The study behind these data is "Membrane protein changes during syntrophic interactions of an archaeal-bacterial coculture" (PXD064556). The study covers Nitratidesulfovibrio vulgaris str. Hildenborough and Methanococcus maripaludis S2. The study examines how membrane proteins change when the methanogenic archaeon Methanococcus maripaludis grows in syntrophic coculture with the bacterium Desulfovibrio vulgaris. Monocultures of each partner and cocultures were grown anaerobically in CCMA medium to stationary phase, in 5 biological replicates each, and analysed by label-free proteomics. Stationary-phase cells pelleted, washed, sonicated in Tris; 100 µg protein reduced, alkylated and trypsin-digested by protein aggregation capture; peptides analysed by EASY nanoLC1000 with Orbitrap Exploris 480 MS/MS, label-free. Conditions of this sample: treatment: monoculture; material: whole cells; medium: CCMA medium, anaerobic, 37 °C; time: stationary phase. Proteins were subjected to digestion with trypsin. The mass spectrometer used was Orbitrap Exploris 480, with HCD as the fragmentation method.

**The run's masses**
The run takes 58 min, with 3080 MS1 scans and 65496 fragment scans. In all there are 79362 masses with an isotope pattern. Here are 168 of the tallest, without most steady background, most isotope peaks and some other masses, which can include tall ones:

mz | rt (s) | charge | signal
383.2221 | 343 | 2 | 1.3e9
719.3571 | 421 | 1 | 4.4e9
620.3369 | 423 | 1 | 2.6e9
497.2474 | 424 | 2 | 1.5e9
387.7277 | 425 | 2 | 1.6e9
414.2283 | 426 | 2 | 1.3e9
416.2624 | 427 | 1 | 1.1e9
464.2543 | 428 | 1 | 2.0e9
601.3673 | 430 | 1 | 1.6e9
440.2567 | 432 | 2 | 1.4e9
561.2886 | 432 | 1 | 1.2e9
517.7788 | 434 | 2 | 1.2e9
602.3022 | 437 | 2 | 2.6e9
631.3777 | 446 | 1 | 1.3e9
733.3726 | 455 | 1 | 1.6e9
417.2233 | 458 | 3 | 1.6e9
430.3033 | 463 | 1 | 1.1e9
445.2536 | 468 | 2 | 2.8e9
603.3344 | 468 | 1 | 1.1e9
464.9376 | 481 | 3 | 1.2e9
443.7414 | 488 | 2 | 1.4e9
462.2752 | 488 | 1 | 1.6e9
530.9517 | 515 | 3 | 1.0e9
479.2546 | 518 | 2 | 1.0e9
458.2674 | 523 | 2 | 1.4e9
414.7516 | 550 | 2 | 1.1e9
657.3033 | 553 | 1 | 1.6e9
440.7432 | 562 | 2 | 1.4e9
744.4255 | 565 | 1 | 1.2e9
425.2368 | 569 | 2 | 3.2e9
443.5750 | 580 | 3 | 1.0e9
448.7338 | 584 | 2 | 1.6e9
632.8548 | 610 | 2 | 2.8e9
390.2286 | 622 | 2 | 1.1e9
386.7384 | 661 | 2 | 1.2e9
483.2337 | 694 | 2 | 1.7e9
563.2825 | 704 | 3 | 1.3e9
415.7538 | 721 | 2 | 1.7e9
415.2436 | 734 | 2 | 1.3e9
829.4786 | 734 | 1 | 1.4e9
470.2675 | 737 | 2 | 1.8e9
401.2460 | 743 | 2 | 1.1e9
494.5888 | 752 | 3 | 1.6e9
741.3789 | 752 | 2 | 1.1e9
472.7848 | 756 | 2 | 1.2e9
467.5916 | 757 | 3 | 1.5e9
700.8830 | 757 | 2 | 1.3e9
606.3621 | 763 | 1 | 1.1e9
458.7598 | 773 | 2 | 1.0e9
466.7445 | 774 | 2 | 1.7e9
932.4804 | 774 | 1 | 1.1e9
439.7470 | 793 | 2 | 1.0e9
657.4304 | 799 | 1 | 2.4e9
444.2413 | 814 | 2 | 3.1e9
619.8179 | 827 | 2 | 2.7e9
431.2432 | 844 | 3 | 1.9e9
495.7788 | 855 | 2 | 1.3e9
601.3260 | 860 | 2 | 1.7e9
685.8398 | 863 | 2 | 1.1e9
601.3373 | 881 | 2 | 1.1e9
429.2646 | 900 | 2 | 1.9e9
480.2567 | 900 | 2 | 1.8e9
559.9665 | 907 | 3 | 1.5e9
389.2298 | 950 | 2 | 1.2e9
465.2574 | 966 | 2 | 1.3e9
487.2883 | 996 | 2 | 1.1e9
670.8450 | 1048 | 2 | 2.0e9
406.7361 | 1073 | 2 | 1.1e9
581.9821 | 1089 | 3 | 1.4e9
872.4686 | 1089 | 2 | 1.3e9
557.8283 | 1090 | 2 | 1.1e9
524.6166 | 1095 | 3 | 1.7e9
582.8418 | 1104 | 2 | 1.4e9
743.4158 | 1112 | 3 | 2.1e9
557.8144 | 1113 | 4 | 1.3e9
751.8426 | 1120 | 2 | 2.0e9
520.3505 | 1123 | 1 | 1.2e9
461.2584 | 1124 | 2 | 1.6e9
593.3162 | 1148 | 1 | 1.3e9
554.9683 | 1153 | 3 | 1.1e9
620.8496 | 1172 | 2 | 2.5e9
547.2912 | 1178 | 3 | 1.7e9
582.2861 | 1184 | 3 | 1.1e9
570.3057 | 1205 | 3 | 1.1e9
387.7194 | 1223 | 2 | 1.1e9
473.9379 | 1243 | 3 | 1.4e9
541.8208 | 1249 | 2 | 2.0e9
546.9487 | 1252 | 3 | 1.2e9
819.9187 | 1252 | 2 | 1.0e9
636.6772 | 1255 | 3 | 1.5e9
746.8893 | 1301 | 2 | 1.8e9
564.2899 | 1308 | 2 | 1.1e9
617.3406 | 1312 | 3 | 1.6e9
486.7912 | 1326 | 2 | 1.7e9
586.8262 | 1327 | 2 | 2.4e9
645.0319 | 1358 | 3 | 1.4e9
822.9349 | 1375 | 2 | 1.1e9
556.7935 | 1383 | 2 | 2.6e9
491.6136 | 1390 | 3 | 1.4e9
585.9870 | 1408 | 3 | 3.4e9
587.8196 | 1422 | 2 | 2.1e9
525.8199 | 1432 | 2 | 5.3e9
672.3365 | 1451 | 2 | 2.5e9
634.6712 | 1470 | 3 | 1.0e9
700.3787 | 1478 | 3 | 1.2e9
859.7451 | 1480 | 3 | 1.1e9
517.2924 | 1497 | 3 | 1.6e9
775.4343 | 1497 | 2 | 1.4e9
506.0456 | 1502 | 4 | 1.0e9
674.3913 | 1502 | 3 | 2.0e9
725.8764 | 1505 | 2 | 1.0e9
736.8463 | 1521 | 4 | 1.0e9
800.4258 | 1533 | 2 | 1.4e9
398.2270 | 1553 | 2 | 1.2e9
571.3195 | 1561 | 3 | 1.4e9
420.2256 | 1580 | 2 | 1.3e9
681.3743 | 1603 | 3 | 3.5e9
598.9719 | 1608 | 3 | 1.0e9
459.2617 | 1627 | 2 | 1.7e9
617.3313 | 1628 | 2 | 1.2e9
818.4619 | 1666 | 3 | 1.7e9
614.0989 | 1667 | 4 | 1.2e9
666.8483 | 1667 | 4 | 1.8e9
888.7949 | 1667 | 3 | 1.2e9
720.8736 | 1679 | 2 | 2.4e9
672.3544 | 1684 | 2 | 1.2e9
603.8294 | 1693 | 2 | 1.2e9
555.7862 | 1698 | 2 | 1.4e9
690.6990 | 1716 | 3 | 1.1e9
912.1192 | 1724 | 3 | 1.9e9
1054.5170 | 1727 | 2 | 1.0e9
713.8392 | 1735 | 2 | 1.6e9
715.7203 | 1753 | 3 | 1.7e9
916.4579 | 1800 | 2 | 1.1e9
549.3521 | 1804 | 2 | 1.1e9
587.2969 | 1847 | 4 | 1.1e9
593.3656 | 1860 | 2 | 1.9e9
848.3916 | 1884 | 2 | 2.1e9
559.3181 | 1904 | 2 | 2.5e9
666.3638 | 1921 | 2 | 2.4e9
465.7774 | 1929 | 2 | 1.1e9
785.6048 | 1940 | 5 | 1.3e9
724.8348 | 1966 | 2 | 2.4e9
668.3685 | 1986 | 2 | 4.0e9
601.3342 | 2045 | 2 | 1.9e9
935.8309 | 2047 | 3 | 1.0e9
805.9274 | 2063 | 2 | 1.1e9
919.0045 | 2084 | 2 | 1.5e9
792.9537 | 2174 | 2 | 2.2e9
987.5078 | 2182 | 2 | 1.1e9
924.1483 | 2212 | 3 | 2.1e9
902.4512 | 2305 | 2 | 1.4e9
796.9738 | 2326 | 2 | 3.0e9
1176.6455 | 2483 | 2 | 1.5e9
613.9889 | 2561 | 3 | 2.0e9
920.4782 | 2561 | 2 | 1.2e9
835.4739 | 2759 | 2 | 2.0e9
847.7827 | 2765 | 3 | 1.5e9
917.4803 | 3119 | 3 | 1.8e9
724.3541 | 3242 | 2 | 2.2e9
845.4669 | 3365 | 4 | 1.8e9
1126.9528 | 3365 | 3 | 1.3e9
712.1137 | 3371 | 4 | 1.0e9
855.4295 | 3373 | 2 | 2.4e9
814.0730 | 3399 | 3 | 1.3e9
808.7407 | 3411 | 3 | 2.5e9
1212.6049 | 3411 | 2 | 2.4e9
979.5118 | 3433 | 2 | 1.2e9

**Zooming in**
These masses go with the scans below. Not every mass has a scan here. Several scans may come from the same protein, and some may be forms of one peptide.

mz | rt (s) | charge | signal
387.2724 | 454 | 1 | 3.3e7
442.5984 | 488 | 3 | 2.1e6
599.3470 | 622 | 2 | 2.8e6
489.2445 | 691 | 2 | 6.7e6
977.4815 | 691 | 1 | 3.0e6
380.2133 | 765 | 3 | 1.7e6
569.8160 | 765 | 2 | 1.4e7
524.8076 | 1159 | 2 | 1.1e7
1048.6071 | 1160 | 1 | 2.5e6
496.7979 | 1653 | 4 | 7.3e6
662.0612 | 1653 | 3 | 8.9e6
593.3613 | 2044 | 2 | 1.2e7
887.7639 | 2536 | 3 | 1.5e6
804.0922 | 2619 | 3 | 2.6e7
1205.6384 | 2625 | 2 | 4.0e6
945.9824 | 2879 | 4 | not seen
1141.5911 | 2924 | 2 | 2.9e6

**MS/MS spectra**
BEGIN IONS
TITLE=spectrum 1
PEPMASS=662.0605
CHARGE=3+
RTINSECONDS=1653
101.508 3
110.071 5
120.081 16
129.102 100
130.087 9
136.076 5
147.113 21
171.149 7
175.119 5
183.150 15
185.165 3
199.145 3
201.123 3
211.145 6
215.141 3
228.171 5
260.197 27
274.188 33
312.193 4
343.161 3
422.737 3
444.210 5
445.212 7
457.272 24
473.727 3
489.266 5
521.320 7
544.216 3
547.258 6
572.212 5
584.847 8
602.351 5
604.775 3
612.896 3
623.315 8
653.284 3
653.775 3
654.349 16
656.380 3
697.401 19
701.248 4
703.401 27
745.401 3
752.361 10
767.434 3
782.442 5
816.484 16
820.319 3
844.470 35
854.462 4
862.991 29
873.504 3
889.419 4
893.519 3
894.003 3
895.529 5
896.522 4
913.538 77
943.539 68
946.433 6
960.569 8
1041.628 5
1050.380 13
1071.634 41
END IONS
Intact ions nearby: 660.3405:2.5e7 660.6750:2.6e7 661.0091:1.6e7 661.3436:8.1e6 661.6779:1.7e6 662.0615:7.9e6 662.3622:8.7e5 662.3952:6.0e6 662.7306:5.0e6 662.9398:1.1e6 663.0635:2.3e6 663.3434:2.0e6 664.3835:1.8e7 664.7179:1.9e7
Ions assigned:
147.113	y_1 +K
260.197	y_2 +I
489.266	y_4 +ND
602.351	y_5 +L
703.401	y_6 +T
816.484	y_7 +I
913.538	y_8 +P
457.272	y_8++
1041.628	y_9 +K
521.320	y_9++
893.519	y_15++
199.145	b_2 +VV
697.401	b_6
844.470	b_7 +F
422.737	b_7++
943.539	b_8 +V
1071.634	b_9 +K
584.847	b_10++ +P
862.991	b_15++
129.102	y_1-H2O
130.087	y_1-NH3
895.529	y_8-H2O
171.149	a_2
656.380	precursor-NH3+++
183.150	internal-PI-CO
211.145	internal-PI
215.141	internal-IT
228.171	internal-VK
312.193	internal-PIT
343.161	internal-LND
444.210	internal-TLND
654.349	internal-PITLND
120.081	immonium F
Likeliest peptide: VVNRVEFVKPITLNDIK
Confidence in the match: 0.99

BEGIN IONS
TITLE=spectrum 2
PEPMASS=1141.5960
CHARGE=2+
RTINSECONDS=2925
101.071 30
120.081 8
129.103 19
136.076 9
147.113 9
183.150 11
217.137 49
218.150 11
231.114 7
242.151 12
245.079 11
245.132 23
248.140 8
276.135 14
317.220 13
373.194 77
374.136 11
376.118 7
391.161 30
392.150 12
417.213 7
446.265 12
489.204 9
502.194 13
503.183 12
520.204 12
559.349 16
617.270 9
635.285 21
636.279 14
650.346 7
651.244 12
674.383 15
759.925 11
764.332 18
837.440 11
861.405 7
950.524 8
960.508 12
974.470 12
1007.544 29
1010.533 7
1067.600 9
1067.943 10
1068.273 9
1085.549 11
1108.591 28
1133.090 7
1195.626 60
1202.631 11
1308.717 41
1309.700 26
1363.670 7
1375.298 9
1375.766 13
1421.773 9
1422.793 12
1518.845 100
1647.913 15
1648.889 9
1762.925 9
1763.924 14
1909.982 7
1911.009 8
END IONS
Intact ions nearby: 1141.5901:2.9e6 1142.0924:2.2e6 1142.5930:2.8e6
Ions assigned:
147.113	y_1 +K
218.150	y_2 +A
317.220	y_3 +V
446.265	y_4 +E
559.349	y_5 +L
674.383	y_6 +D
837.440	y_7 +Y
950.524	y_8 +L
1007.544	y_9 +G
1108.591	y_10 +T
1195.626	y_11 +S
1308.717	y_12 +L
1421.773	y_13 +I
1518.845	y_14 +P
759.925	y_14++
1647.913	y_15 +E
1762.925	y_16 +D
1909.982	y_17 +F
245.132	b_2 +MI
373.194	b_3 +Q
635.285	b_5 +FD
764.332	b_6 +E
974.470	b_8 +PI
129.103	y_1-H2O
1010.533	y_18-H2O++
617.270	b_5-H2O
217.137	a_2
1133.090	precursor-NH3++
242.151	internal-IQ
245.079	internal-DE
248.140	internal-QF-CO
276.135	internal-QF
374.136	internal-FDE-H2O
391.161	internal-QFD
392.150	internal-FDE
489.204	internal-FDEP
520.204	internal-QFDE
101.071	immonium Q
120.081	immonium F
136.076	immonium Y
1763.924	y_16 isotope
Likeliest peptide: MIQFDEPILSTGLYDLEVAK
Confidence in the match: 0.99

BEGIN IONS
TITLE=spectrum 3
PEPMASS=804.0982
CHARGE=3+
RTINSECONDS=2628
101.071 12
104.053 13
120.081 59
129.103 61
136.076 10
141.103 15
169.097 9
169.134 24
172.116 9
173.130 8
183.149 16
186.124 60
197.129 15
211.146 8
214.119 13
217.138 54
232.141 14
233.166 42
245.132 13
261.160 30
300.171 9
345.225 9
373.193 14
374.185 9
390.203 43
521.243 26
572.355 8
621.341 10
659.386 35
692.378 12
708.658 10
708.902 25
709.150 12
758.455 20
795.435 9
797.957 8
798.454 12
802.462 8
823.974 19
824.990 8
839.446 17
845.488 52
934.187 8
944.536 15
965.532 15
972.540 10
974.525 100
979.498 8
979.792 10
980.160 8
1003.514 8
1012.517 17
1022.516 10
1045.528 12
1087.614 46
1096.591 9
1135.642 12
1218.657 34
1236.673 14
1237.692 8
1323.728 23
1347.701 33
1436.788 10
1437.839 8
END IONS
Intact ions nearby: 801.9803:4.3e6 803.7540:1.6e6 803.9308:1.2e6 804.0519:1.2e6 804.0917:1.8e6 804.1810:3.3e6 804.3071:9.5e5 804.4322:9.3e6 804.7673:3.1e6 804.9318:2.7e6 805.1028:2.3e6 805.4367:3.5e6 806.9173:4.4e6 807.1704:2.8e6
Compared with scan 2, the neutral mass is about 128.10 Da heavier. Recurring here: that scan's b_2 and b_3. Moved by the same mass: that scan's y_6 to 802.462 (y_7 here), y_7 to 965.532 (y_8 here), y_9 to 1135.642 (y_10 here), y_10 to 1236.673 (y_11 here), y_11 to 1323.728 (y_12 here).
Ions assigned:
802.462	y_7
965.532	y_8 +Y
1135.642	y_10 +GL
1236.673	y_11 +T
1323.728	y_12 +S
1436.788	y_13 +L
823.974	y_15++ +PI
245.132	b_2 +MI
373.193	b_3 +Q
129.103	y_1-H2O
1218.657	y_11-H2O
217.138	a_2
101.071	immonium Q
104.053	immonium M
120.081	immonium F
136.076	immonium Y
Likeliest peptide: MIQFDEPILSTGLYDLEVAKK
Confidence in the match: 0.90

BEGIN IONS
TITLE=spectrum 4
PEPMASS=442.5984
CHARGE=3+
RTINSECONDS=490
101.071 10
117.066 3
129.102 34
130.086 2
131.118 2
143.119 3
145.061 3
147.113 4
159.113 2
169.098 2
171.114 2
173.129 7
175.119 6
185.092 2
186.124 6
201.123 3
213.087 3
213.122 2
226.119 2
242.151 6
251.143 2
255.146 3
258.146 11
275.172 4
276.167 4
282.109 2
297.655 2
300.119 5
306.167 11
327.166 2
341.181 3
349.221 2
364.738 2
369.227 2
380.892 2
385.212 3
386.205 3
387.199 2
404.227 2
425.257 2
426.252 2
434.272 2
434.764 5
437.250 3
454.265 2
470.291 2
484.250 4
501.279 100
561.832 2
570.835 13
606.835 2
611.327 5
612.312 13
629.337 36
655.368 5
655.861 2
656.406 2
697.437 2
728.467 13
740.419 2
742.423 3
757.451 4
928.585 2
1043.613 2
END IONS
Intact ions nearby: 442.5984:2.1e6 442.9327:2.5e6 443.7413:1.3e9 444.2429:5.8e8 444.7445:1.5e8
Ions assigned:
147.113	y_1 +K
728.467	y_6
364.738	y_6++
928.585	y_8 +SI
1043.613	y_9 +D
570.835	y_10++ +P
380.892	y_10+++
186.124	b_2 +GK
129.102	y_1-H2O
130.086	y_1-NH3
561.832	y_10-H2O++
169.098	b_2-NH3
Likeliest peptide: GKPDSIPDKIKK
Confidence in the match: 0.90

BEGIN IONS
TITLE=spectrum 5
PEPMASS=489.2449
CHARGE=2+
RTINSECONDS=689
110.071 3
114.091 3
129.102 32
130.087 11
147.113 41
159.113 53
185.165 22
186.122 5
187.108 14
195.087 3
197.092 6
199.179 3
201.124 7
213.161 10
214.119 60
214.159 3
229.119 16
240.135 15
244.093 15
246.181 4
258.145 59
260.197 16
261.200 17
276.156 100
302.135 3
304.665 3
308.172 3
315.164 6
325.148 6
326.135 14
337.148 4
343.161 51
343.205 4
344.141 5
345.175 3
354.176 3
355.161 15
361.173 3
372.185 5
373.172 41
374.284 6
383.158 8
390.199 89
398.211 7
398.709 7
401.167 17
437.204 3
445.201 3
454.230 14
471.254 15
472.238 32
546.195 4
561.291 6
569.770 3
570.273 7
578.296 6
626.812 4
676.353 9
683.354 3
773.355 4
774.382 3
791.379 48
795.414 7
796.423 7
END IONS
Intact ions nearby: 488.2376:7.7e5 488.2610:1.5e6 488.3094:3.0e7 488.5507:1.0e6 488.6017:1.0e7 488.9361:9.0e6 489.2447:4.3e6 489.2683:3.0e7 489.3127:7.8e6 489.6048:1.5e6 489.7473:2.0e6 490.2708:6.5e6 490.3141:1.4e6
Ions assigned:
147.113	y_1 +K
246.181	y_2 +V
676.353	y_6
791.379	y_7 +D
187.108	b_2 +SV
302.135	b_3 +D
129.102	y_1-H2O
130.087	y_1-NH3
472.238	y_4-H2O
159.113	a_2
Likeliest peptide: SVDSVDEVK
Confidence in the match: 0.95

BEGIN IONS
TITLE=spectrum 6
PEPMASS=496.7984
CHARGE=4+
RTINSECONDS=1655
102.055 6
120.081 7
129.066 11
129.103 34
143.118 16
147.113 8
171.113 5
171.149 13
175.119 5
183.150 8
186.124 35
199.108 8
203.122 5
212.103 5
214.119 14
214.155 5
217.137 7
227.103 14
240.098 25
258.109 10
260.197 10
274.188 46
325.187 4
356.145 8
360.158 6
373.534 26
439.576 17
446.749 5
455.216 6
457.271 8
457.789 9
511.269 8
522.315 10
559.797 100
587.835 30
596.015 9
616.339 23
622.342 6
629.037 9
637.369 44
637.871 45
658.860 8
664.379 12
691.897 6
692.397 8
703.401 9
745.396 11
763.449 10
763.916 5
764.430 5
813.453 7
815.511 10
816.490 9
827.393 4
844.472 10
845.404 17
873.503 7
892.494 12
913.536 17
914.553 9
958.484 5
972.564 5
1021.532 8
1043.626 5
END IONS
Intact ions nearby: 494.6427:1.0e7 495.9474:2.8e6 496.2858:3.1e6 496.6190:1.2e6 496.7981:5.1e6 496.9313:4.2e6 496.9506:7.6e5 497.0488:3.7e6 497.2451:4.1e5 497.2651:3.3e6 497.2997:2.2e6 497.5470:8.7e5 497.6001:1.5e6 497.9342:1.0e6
The same neutral mass as scan 1, in a different charge state and at about the same time. Shared peaks include scan 1's b_7, y_1, y_2, y_6, y_7, y_8 and y_8++.
Ions assigned:
147.113	y_1 +K
260.197	y_2 +I
703.401	y_6
816.490	y_7 +I
913.536	y_8 +P
457.271	y_8++
596.015	y_15+++
629.037	y_16+++ +V
844.472	b_7
129.103	y_1-H2O
171.149	a_2
102.055	immonium E
120.081	immonium F
Likeliest peptide: VVNRVEFVKPITLNDIK
Confidence in the match: 0.90
Looks chimeric with: EQLPEEVFKDVR, charge 3, m/z 496.93; its peaks: y_1 175.119, b_2 258.109, y_2 274.188, y_5 664.379, y_6 763.449, y_7 892.494, y_8 1021.532

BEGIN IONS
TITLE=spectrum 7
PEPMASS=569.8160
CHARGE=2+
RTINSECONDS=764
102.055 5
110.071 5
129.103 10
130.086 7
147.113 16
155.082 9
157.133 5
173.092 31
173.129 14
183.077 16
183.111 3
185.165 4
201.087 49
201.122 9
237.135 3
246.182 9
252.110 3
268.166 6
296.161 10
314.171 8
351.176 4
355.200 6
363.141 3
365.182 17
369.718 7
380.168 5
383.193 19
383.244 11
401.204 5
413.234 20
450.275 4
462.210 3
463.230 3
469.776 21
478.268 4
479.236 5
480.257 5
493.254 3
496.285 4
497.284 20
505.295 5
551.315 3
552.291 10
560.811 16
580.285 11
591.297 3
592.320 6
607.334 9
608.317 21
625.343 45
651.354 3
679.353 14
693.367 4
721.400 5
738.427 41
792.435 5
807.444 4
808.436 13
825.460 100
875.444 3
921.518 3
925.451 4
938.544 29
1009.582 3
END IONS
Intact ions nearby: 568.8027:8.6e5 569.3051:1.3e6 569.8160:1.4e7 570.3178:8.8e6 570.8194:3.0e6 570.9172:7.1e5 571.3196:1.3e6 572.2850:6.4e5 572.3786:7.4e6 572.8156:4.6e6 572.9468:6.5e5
Ions assigned:
147.113	y_1 +K
246.182	y_2 +V
383.244	y_3 +H
497.284	y_4 +N
625.343	y_5 +Q
738.427	y_6 +I
369.718	y_6++
825.460	y_7 +S
413.234	y_7++
938.544	y_8 +L
469.776	y_8++
1009.582	y_9 +A
505.295	y_9++
201.087	b_2 +EA
314.171	b_3 +L
401.204	b_4 +S
129.103	y_1-H2O
130.086	y_1-NH3
480.257	y_4-NH3
608.317	y_5-NH3
721.400	y_6-NH3
807.444	y_7-H2O
808.436	y_7-NH3
921.518	y_8-NH3
183.077	b_2-H2O
296.161	b_3-H2O
383.193	b_4-H2O
875.444	b_8-H2O
102.055	a_1
173.092	a_2
560.811	precursor-H2O++
173.129	internal-LS-CO
201.122	internal-LS
237.135	internal-HV
252.110	internal-NH
351.176	internal-NHV
380.168	internal-QNH
479.236	internal-QNHV
493.254	internal-IQNH
110.071	immonium H
Likeliest peptide: EALSIQNHVK
Confidence in the match: 0.99

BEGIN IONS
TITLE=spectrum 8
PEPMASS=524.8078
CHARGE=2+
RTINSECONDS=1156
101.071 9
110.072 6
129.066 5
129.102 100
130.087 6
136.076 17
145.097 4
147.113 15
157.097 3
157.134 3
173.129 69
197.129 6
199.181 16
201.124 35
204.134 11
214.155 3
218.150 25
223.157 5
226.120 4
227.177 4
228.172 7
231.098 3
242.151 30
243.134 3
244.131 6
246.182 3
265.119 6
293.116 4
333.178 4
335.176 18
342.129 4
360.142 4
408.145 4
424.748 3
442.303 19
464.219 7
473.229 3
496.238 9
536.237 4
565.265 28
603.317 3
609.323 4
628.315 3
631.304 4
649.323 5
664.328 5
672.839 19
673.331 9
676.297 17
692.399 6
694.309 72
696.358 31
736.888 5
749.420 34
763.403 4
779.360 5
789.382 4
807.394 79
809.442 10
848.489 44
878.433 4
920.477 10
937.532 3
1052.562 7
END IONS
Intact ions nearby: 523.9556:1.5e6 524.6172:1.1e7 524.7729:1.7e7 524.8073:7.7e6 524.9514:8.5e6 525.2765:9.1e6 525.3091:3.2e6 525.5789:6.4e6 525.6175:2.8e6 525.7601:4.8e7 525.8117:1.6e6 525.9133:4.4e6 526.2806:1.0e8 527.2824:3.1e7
Ions assigned:
147.113	y_1 +K
246.182	y_2 +V
442.303	y_4 +PV
692.399	y_6 +SY
749.420	y_7 +G
848.489	y_8 +V
424.748	y_8++
201.124	b_2 +TV
129.102	y_1-H2O
130.087	y_1-NH3
173.129	a_2
226.120	internal-VGS-H2O
244.131	internal-VGS
136.076	immonium Y
Likeliest peptide: TVVGSYPVVK
Confidence in the match: 0.99
Looks chimeric with: VKYEDKISLYDAK, charge 3, m/z 524.62; its peaks: y_2 218.150, b_2 228.172, y_3 333.178, y_4 496.238, y_5 609.323, y_6 696.358, b_6 763.403, y_7 809.442, y_8 937.532, y_9 1052.562

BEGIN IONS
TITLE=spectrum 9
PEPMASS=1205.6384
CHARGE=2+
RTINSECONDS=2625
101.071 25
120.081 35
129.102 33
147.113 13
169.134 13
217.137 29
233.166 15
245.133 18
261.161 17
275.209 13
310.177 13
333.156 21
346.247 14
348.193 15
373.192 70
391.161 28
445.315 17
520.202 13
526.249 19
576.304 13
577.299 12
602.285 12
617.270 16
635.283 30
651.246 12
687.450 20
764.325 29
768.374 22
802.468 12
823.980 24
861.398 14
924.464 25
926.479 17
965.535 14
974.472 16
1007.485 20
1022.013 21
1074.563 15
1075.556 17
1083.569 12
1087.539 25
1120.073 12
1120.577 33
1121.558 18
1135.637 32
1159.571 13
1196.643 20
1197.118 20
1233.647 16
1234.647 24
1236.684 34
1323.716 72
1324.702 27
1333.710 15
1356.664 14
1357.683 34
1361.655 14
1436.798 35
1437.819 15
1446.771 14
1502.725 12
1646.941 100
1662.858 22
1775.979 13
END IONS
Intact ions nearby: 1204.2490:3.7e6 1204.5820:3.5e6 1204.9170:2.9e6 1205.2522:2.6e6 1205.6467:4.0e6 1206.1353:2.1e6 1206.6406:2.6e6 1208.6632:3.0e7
Same neutral mass as scan 3, at another charge and at about the same time. Shared peaks include scan 3's b_3, y_7, y_8, y_10, y_11, y_12, y_13 and y_15++.
Ions assigned:
147.113	y_1 +K
275.209	y_2 +K
346.247	y_3 +A
445.315	y_4 +V
687.450	y_6 +LE
802.468	y_7 +D
965.535	y_8 +Y
1135.637	y_10 +GL
1236.684	y_11 +T
1323.716	y_12 +S
1436.798	y_13 +L
1646.941	y_15 +PI
823.980	y_15++
1775.979	y_16 +E
1083.569	y_19++ +QFD
245.133	b_2 +MI
373.192	b_3 +Q
635.283	b_5 +FD
764.325	b_6 +E
974.472	b_8 +PI
1087.539	b_9 +L
129.102	y_1-H2O
1074.563	y_19-H2O++
617.270	b_5-H2O
217.137	a_2
1196.643	precursor-H2O++
1197.118	precursor-NH3++
391.161	internal-QFD
520.202	internal-QFDE
101.071	immonium Q
120.081	immonium F
Likeliest peptide: MIQFDEPILSTGLYDLEVAKK
Confidence in the match: 0.99
Looks chimeric with: AFNVDSISELVLINETAKEMGK, charge 2, m/z 1204.63; its peaks: b_3 333.156, y_9 1007.485, y_10 1120.577, y_11 1233.647

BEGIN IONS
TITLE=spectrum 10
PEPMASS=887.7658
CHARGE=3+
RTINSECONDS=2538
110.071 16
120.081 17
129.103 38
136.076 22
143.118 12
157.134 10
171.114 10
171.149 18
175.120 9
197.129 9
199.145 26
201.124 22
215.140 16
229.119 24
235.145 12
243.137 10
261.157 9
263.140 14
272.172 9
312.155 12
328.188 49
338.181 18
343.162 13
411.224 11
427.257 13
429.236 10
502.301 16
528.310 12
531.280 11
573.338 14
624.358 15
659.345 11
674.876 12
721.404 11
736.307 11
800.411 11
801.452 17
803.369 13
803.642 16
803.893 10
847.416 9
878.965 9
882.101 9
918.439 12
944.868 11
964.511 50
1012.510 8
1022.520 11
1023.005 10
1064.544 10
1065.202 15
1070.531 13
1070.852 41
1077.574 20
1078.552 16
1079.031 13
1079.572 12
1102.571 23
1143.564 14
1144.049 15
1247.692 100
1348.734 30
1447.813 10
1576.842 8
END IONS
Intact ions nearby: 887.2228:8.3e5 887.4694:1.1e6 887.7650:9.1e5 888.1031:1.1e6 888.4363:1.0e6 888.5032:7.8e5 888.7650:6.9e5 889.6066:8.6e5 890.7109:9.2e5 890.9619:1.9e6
Ions assigned:
261.157	y_2 +NK
502.301	y_5 +GAL
573.338	y_6 +A
801.452	y_8 +DL
964.511	y_9 +Y
229.119	b_2 +VE
343.162	b_3 +N
736.307	b_12++
129.103	y_1-H2O
243.137	y_5-NH3++
201.124	a_2
882.101	precursor-NH3+++
136.076	immonium Y
Likeliest peptide: VENYYSDNKDENLIYDLAGALNK
Confidence in the match: 0.90
Looks chimeric with: VVEVTPAEFTIIIESK, charge 2, m/z 888.00; its peaks: b_2 199.145, b_3 328.188, b_4 427.257, y_11 1247.692, y_12 1348.734, y_13 1447.813, y_14 1576.842

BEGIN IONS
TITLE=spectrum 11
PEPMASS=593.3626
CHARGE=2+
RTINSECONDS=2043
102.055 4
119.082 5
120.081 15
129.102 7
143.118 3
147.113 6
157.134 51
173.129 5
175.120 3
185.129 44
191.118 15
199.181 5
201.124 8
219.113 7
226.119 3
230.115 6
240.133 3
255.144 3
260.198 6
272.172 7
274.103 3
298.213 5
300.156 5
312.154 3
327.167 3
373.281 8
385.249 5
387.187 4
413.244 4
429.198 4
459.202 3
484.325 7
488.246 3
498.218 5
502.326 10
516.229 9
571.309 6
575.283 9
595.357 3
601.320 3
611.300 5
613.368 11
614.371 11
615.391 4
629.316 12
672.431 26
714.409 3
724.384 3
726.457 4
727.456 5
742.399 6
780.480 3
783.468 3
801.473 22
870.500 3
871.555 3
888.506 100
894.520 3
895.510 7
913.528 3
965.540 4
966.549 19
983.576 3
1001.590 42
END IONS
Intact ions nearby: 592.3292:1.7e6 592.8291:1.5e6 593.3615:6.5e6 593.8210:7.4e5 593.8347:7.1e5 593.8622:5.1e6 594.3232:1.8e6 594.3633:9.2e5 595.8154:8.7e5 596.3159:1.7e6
Ions assigned:
147.113	y_1 +K
260.198	y_2 +L
373.281	y_3 +I
502.326	y_4 +E
672.431	y_6 +GI
801.473	y_7 +E
888.506	y_8 +S
1001.590	y_9 +I
185.129	b_2 +AL
298.213	b_3 +I
385.249	b_4 +S
571.309	b_6 +EG
129.102	y_1-H2O
783.468	y_7-H2O
870.500	y_8-H2O
983.576	y_9-H2O
157.134	a_2
173.129	internal-IS-CO
201.124	internal-IS
274.103	internal-SEG
300.156	internal-EGI
387.187	internal-ISEG
429.198	internal-EGIE
102.055	immonium E
Likeliest peptide: ALISEGIEILK
Confidence in the match: 0.99

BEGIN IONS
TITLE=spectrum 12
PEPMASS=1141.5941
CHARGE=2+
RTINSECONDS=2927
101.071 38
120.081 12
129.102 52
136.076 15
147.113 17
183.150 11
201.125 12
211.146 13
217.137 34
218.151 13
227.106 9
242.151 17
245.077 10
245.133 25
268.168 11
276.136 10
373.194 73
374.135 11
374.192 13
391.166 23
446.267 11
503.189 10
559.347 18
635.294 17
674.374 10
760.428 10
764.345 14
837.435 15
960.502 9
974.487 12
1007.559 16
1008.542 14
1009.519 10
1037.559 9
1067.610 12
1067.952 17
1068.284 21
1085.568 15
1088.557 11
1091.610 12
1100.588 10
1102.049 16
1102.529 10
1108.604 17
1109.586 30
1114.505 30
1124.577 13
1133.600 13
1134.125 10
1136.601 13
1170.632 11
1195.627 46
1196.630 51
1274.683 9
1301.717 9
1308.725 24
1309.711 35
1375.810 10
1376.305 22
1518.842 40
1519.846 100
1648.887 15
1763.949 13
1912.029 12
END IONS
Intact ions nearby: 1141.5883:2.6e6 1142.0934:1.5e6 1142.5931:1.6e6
Same precursor as scan 2 and at about the same time. Recurring here: scan 2's y_5, y_6, y_7, y_9, y_10, y_11, y_12 and y_14.
Ions assigned:
147.113	y_1 +K
218.151	y_2 +A
446.267	y_4 +EV
559.347	y_5 +L
674.374	y_6 +D
837.435	y_7 +Y
1007.559	y_9 +GL
1108.604	y_10 +T
1195.627	y_11 +S
1308.725	y_12 +L
1518.842	y_14 +PI
245.133	b_2 +MI
373.194	b_3 +Q
635.294	b_5 +FD
764.345	b_6 +E
974.487	b_8 +PI
129.102	y_1-H2O
201.125	y_2-NH3
217.137	a_2
391.166	internal-QFD
101.071	immonium Q
120.081	immonium F
136.076	immonium Y
1196.630	y_11 isotope
Likeliest peptide: MIQFDEPILSTGLYDLEVAK
Confidence in the match: 0.99

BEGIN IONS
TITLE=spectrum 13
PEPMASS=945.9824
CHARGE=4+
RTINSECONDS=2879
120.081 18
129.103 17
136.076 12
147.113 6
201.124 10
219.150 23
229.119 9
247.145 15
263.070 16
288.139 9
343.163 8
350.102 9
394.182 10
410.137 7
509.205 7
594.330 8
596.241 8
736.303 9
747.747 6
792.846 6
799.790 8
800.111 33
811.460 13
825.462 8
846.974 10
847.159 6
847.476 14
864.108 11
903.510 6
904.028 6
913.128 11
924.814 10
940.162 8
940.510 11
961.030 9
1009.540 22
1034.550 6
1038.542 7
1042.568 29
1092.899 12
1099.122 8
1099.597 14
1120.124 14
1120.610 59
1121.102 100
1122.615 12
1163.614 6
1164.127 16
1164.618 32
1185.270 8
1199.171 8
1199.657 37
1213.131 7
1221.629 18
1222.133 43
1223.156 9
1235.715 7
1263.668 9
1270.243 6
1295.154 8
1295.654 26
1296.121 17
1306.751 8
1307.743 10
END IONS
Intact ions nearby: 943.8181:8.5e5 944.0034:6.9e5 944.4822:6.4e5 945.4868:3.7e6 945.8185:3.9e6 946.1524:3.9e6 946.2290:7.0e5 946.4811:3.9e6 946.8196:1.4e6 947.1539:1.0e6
Compared with scan 10, this peptide measures about 1119.62 Da heavier. The peaks in common include scan 10's b_2, b_3 and b_12++.
Ions assigned:
147.113	y_1 +K
825.462	y_7
811.460	y_15++
846.974	y_16++ +A
903.510	y_17++ +L
961.030	y_18++ +D
1042.568	y_19++ +Y
1099.122	y_20++ +I
229.119	b_2 +VE
343.163	b_3 +N
736.303	b_12++
792.846	b_13++ +L
129.103	y_1-H2O
1120.610	y_10-H2O
201.124	a_2
136.076	immonium Y
847.476	y_16++ isotope
Likeliest peptide: VENYYSDNKDENLIYDLAGALNKEALSIQNHVK
Confidence in the match: 0.90
Looks chimeric with: VFM(+15.99)DSPEETYSLLALIGNTEKYAVK, charge 3, m/z 945.49; its peaks: b_2 247.145, b_3 394.182, b_4 509.205, b_5 596.241, y_9 1009.540, y_10 1122.615

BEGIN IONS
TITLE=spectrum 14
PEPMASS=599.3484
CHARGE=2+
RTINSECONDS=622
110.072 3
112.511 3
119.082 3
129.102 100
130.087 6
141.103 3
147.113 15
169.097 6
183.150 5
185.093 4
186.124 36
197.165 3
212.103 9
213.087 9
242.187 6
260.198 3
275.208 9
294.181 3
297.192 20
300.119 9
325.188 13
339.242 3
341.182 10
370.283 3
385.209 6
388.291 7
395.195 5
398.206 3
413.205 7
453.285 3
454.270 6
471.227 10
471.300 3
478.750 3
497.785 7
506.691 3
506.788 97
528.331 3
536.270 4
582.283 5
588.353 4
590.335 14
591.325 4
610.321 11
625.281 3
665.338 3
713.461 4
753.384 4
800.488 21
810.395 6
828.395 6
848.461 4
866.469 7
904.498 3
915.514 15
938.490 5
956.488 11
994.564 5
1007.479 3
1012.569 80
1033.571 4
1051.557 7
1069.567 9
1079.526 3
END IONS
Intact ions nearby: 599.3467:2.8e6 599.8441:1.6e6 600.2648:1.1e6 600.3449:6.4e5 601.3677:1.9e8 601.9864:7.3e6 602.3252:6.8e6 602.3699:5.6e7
Compared with scan 4, this peptide measures about 128.09 Da lighter. Recurring here: that scan's b_2 and y_1. Shifted by that mass, divided by the ion's charge: scan 4's y_8 to 800.488 (y_7 here), y_9 to 915.514 (y_8 here), y_10++ to 506.788 (y_9++ here).
Ions assigned:
147.113	y_1 +K
260.198	y_2 +I
388.291	y_3 +K
713.461	y_6 +IPD
800.488	y_7 +S
915.514	y_8 +D
1012.569	y_9 +P
506.788	y_9++
186.124	b_2 +GK
398.206	b_4 +PD
810.395	b_8
938.490	b_9 +K
129.102	y_1-H2O
130.087	y_1-NH3
242.187	y_2-H2O
370.283	y_3-H2O
994.564	y_9-H2O
497.785	y_9-H2O++
169.097	b_2-NH3
1033.571	b_10-H2O
590.335	precursor-H2O++
185.093	internal-PD-CO
213.087	internal-PD
300.119	internal-PDS
341.182	internal-KPD
413.205	internal-PDSI
625.281	internal-PDSIPD
Likeliest peptide: GKPDSIPDKIK
Confidence in the match: 0.99

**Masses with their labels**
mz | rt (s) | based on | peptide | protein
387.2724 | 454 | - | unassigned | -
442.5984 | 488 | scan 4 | GKPDSIPDKIKK | metE
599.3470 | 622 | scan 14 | GKPDSIPDKIK | metE
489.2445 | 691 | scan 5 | SVDSVDEVK | metE
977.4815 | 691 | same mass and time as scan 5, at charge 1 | SVDSVDEVK | metE
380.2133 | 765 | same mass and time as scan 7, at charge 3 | EALSIQNHVK | metE
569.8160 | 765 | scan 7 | EALSIQNHVK | metE
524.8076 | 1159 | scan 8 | TVVGSYPVVK | metE
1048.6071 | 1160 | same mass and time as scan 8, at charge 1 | TVVGSYPVVK | metE
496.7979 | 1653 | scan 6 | VVNRVEFVKPITLNDIK | metE
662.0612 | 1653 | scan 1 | VVNRVEFVKPITLNDIK | metE
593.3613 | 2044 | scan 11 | ALISEGIEILK | metE
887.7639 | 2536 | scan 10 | VENYYSDNKDENLIYDLAGALNK | metE
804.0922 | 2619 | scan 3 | MIQFDEPILSTGLYDLEVAKK | metE
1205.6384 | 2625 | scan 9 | MIQFDEPILSTGLYDLEVAKK | metE
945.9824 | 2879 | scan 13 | VENYYSDNKDENLIYDLAGALNKEALSIQNHVK | metE
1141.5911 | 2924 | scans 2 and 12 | MIQFDEPILSTGLYDLEVAK | metE

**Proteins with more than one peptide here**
- Scans 1, 2, 3, 4, 5, 6, 7, 8, 9, 10, 11, 12, 13 and 14: 11 peptides of 5-methyltetrahydropteroyltriglutamate--homocystei ne S-methyltransferase (metE, Q6M070). These scans cover residues 4-25, 77-93, 124-177 and 245-264 of its 312 residues.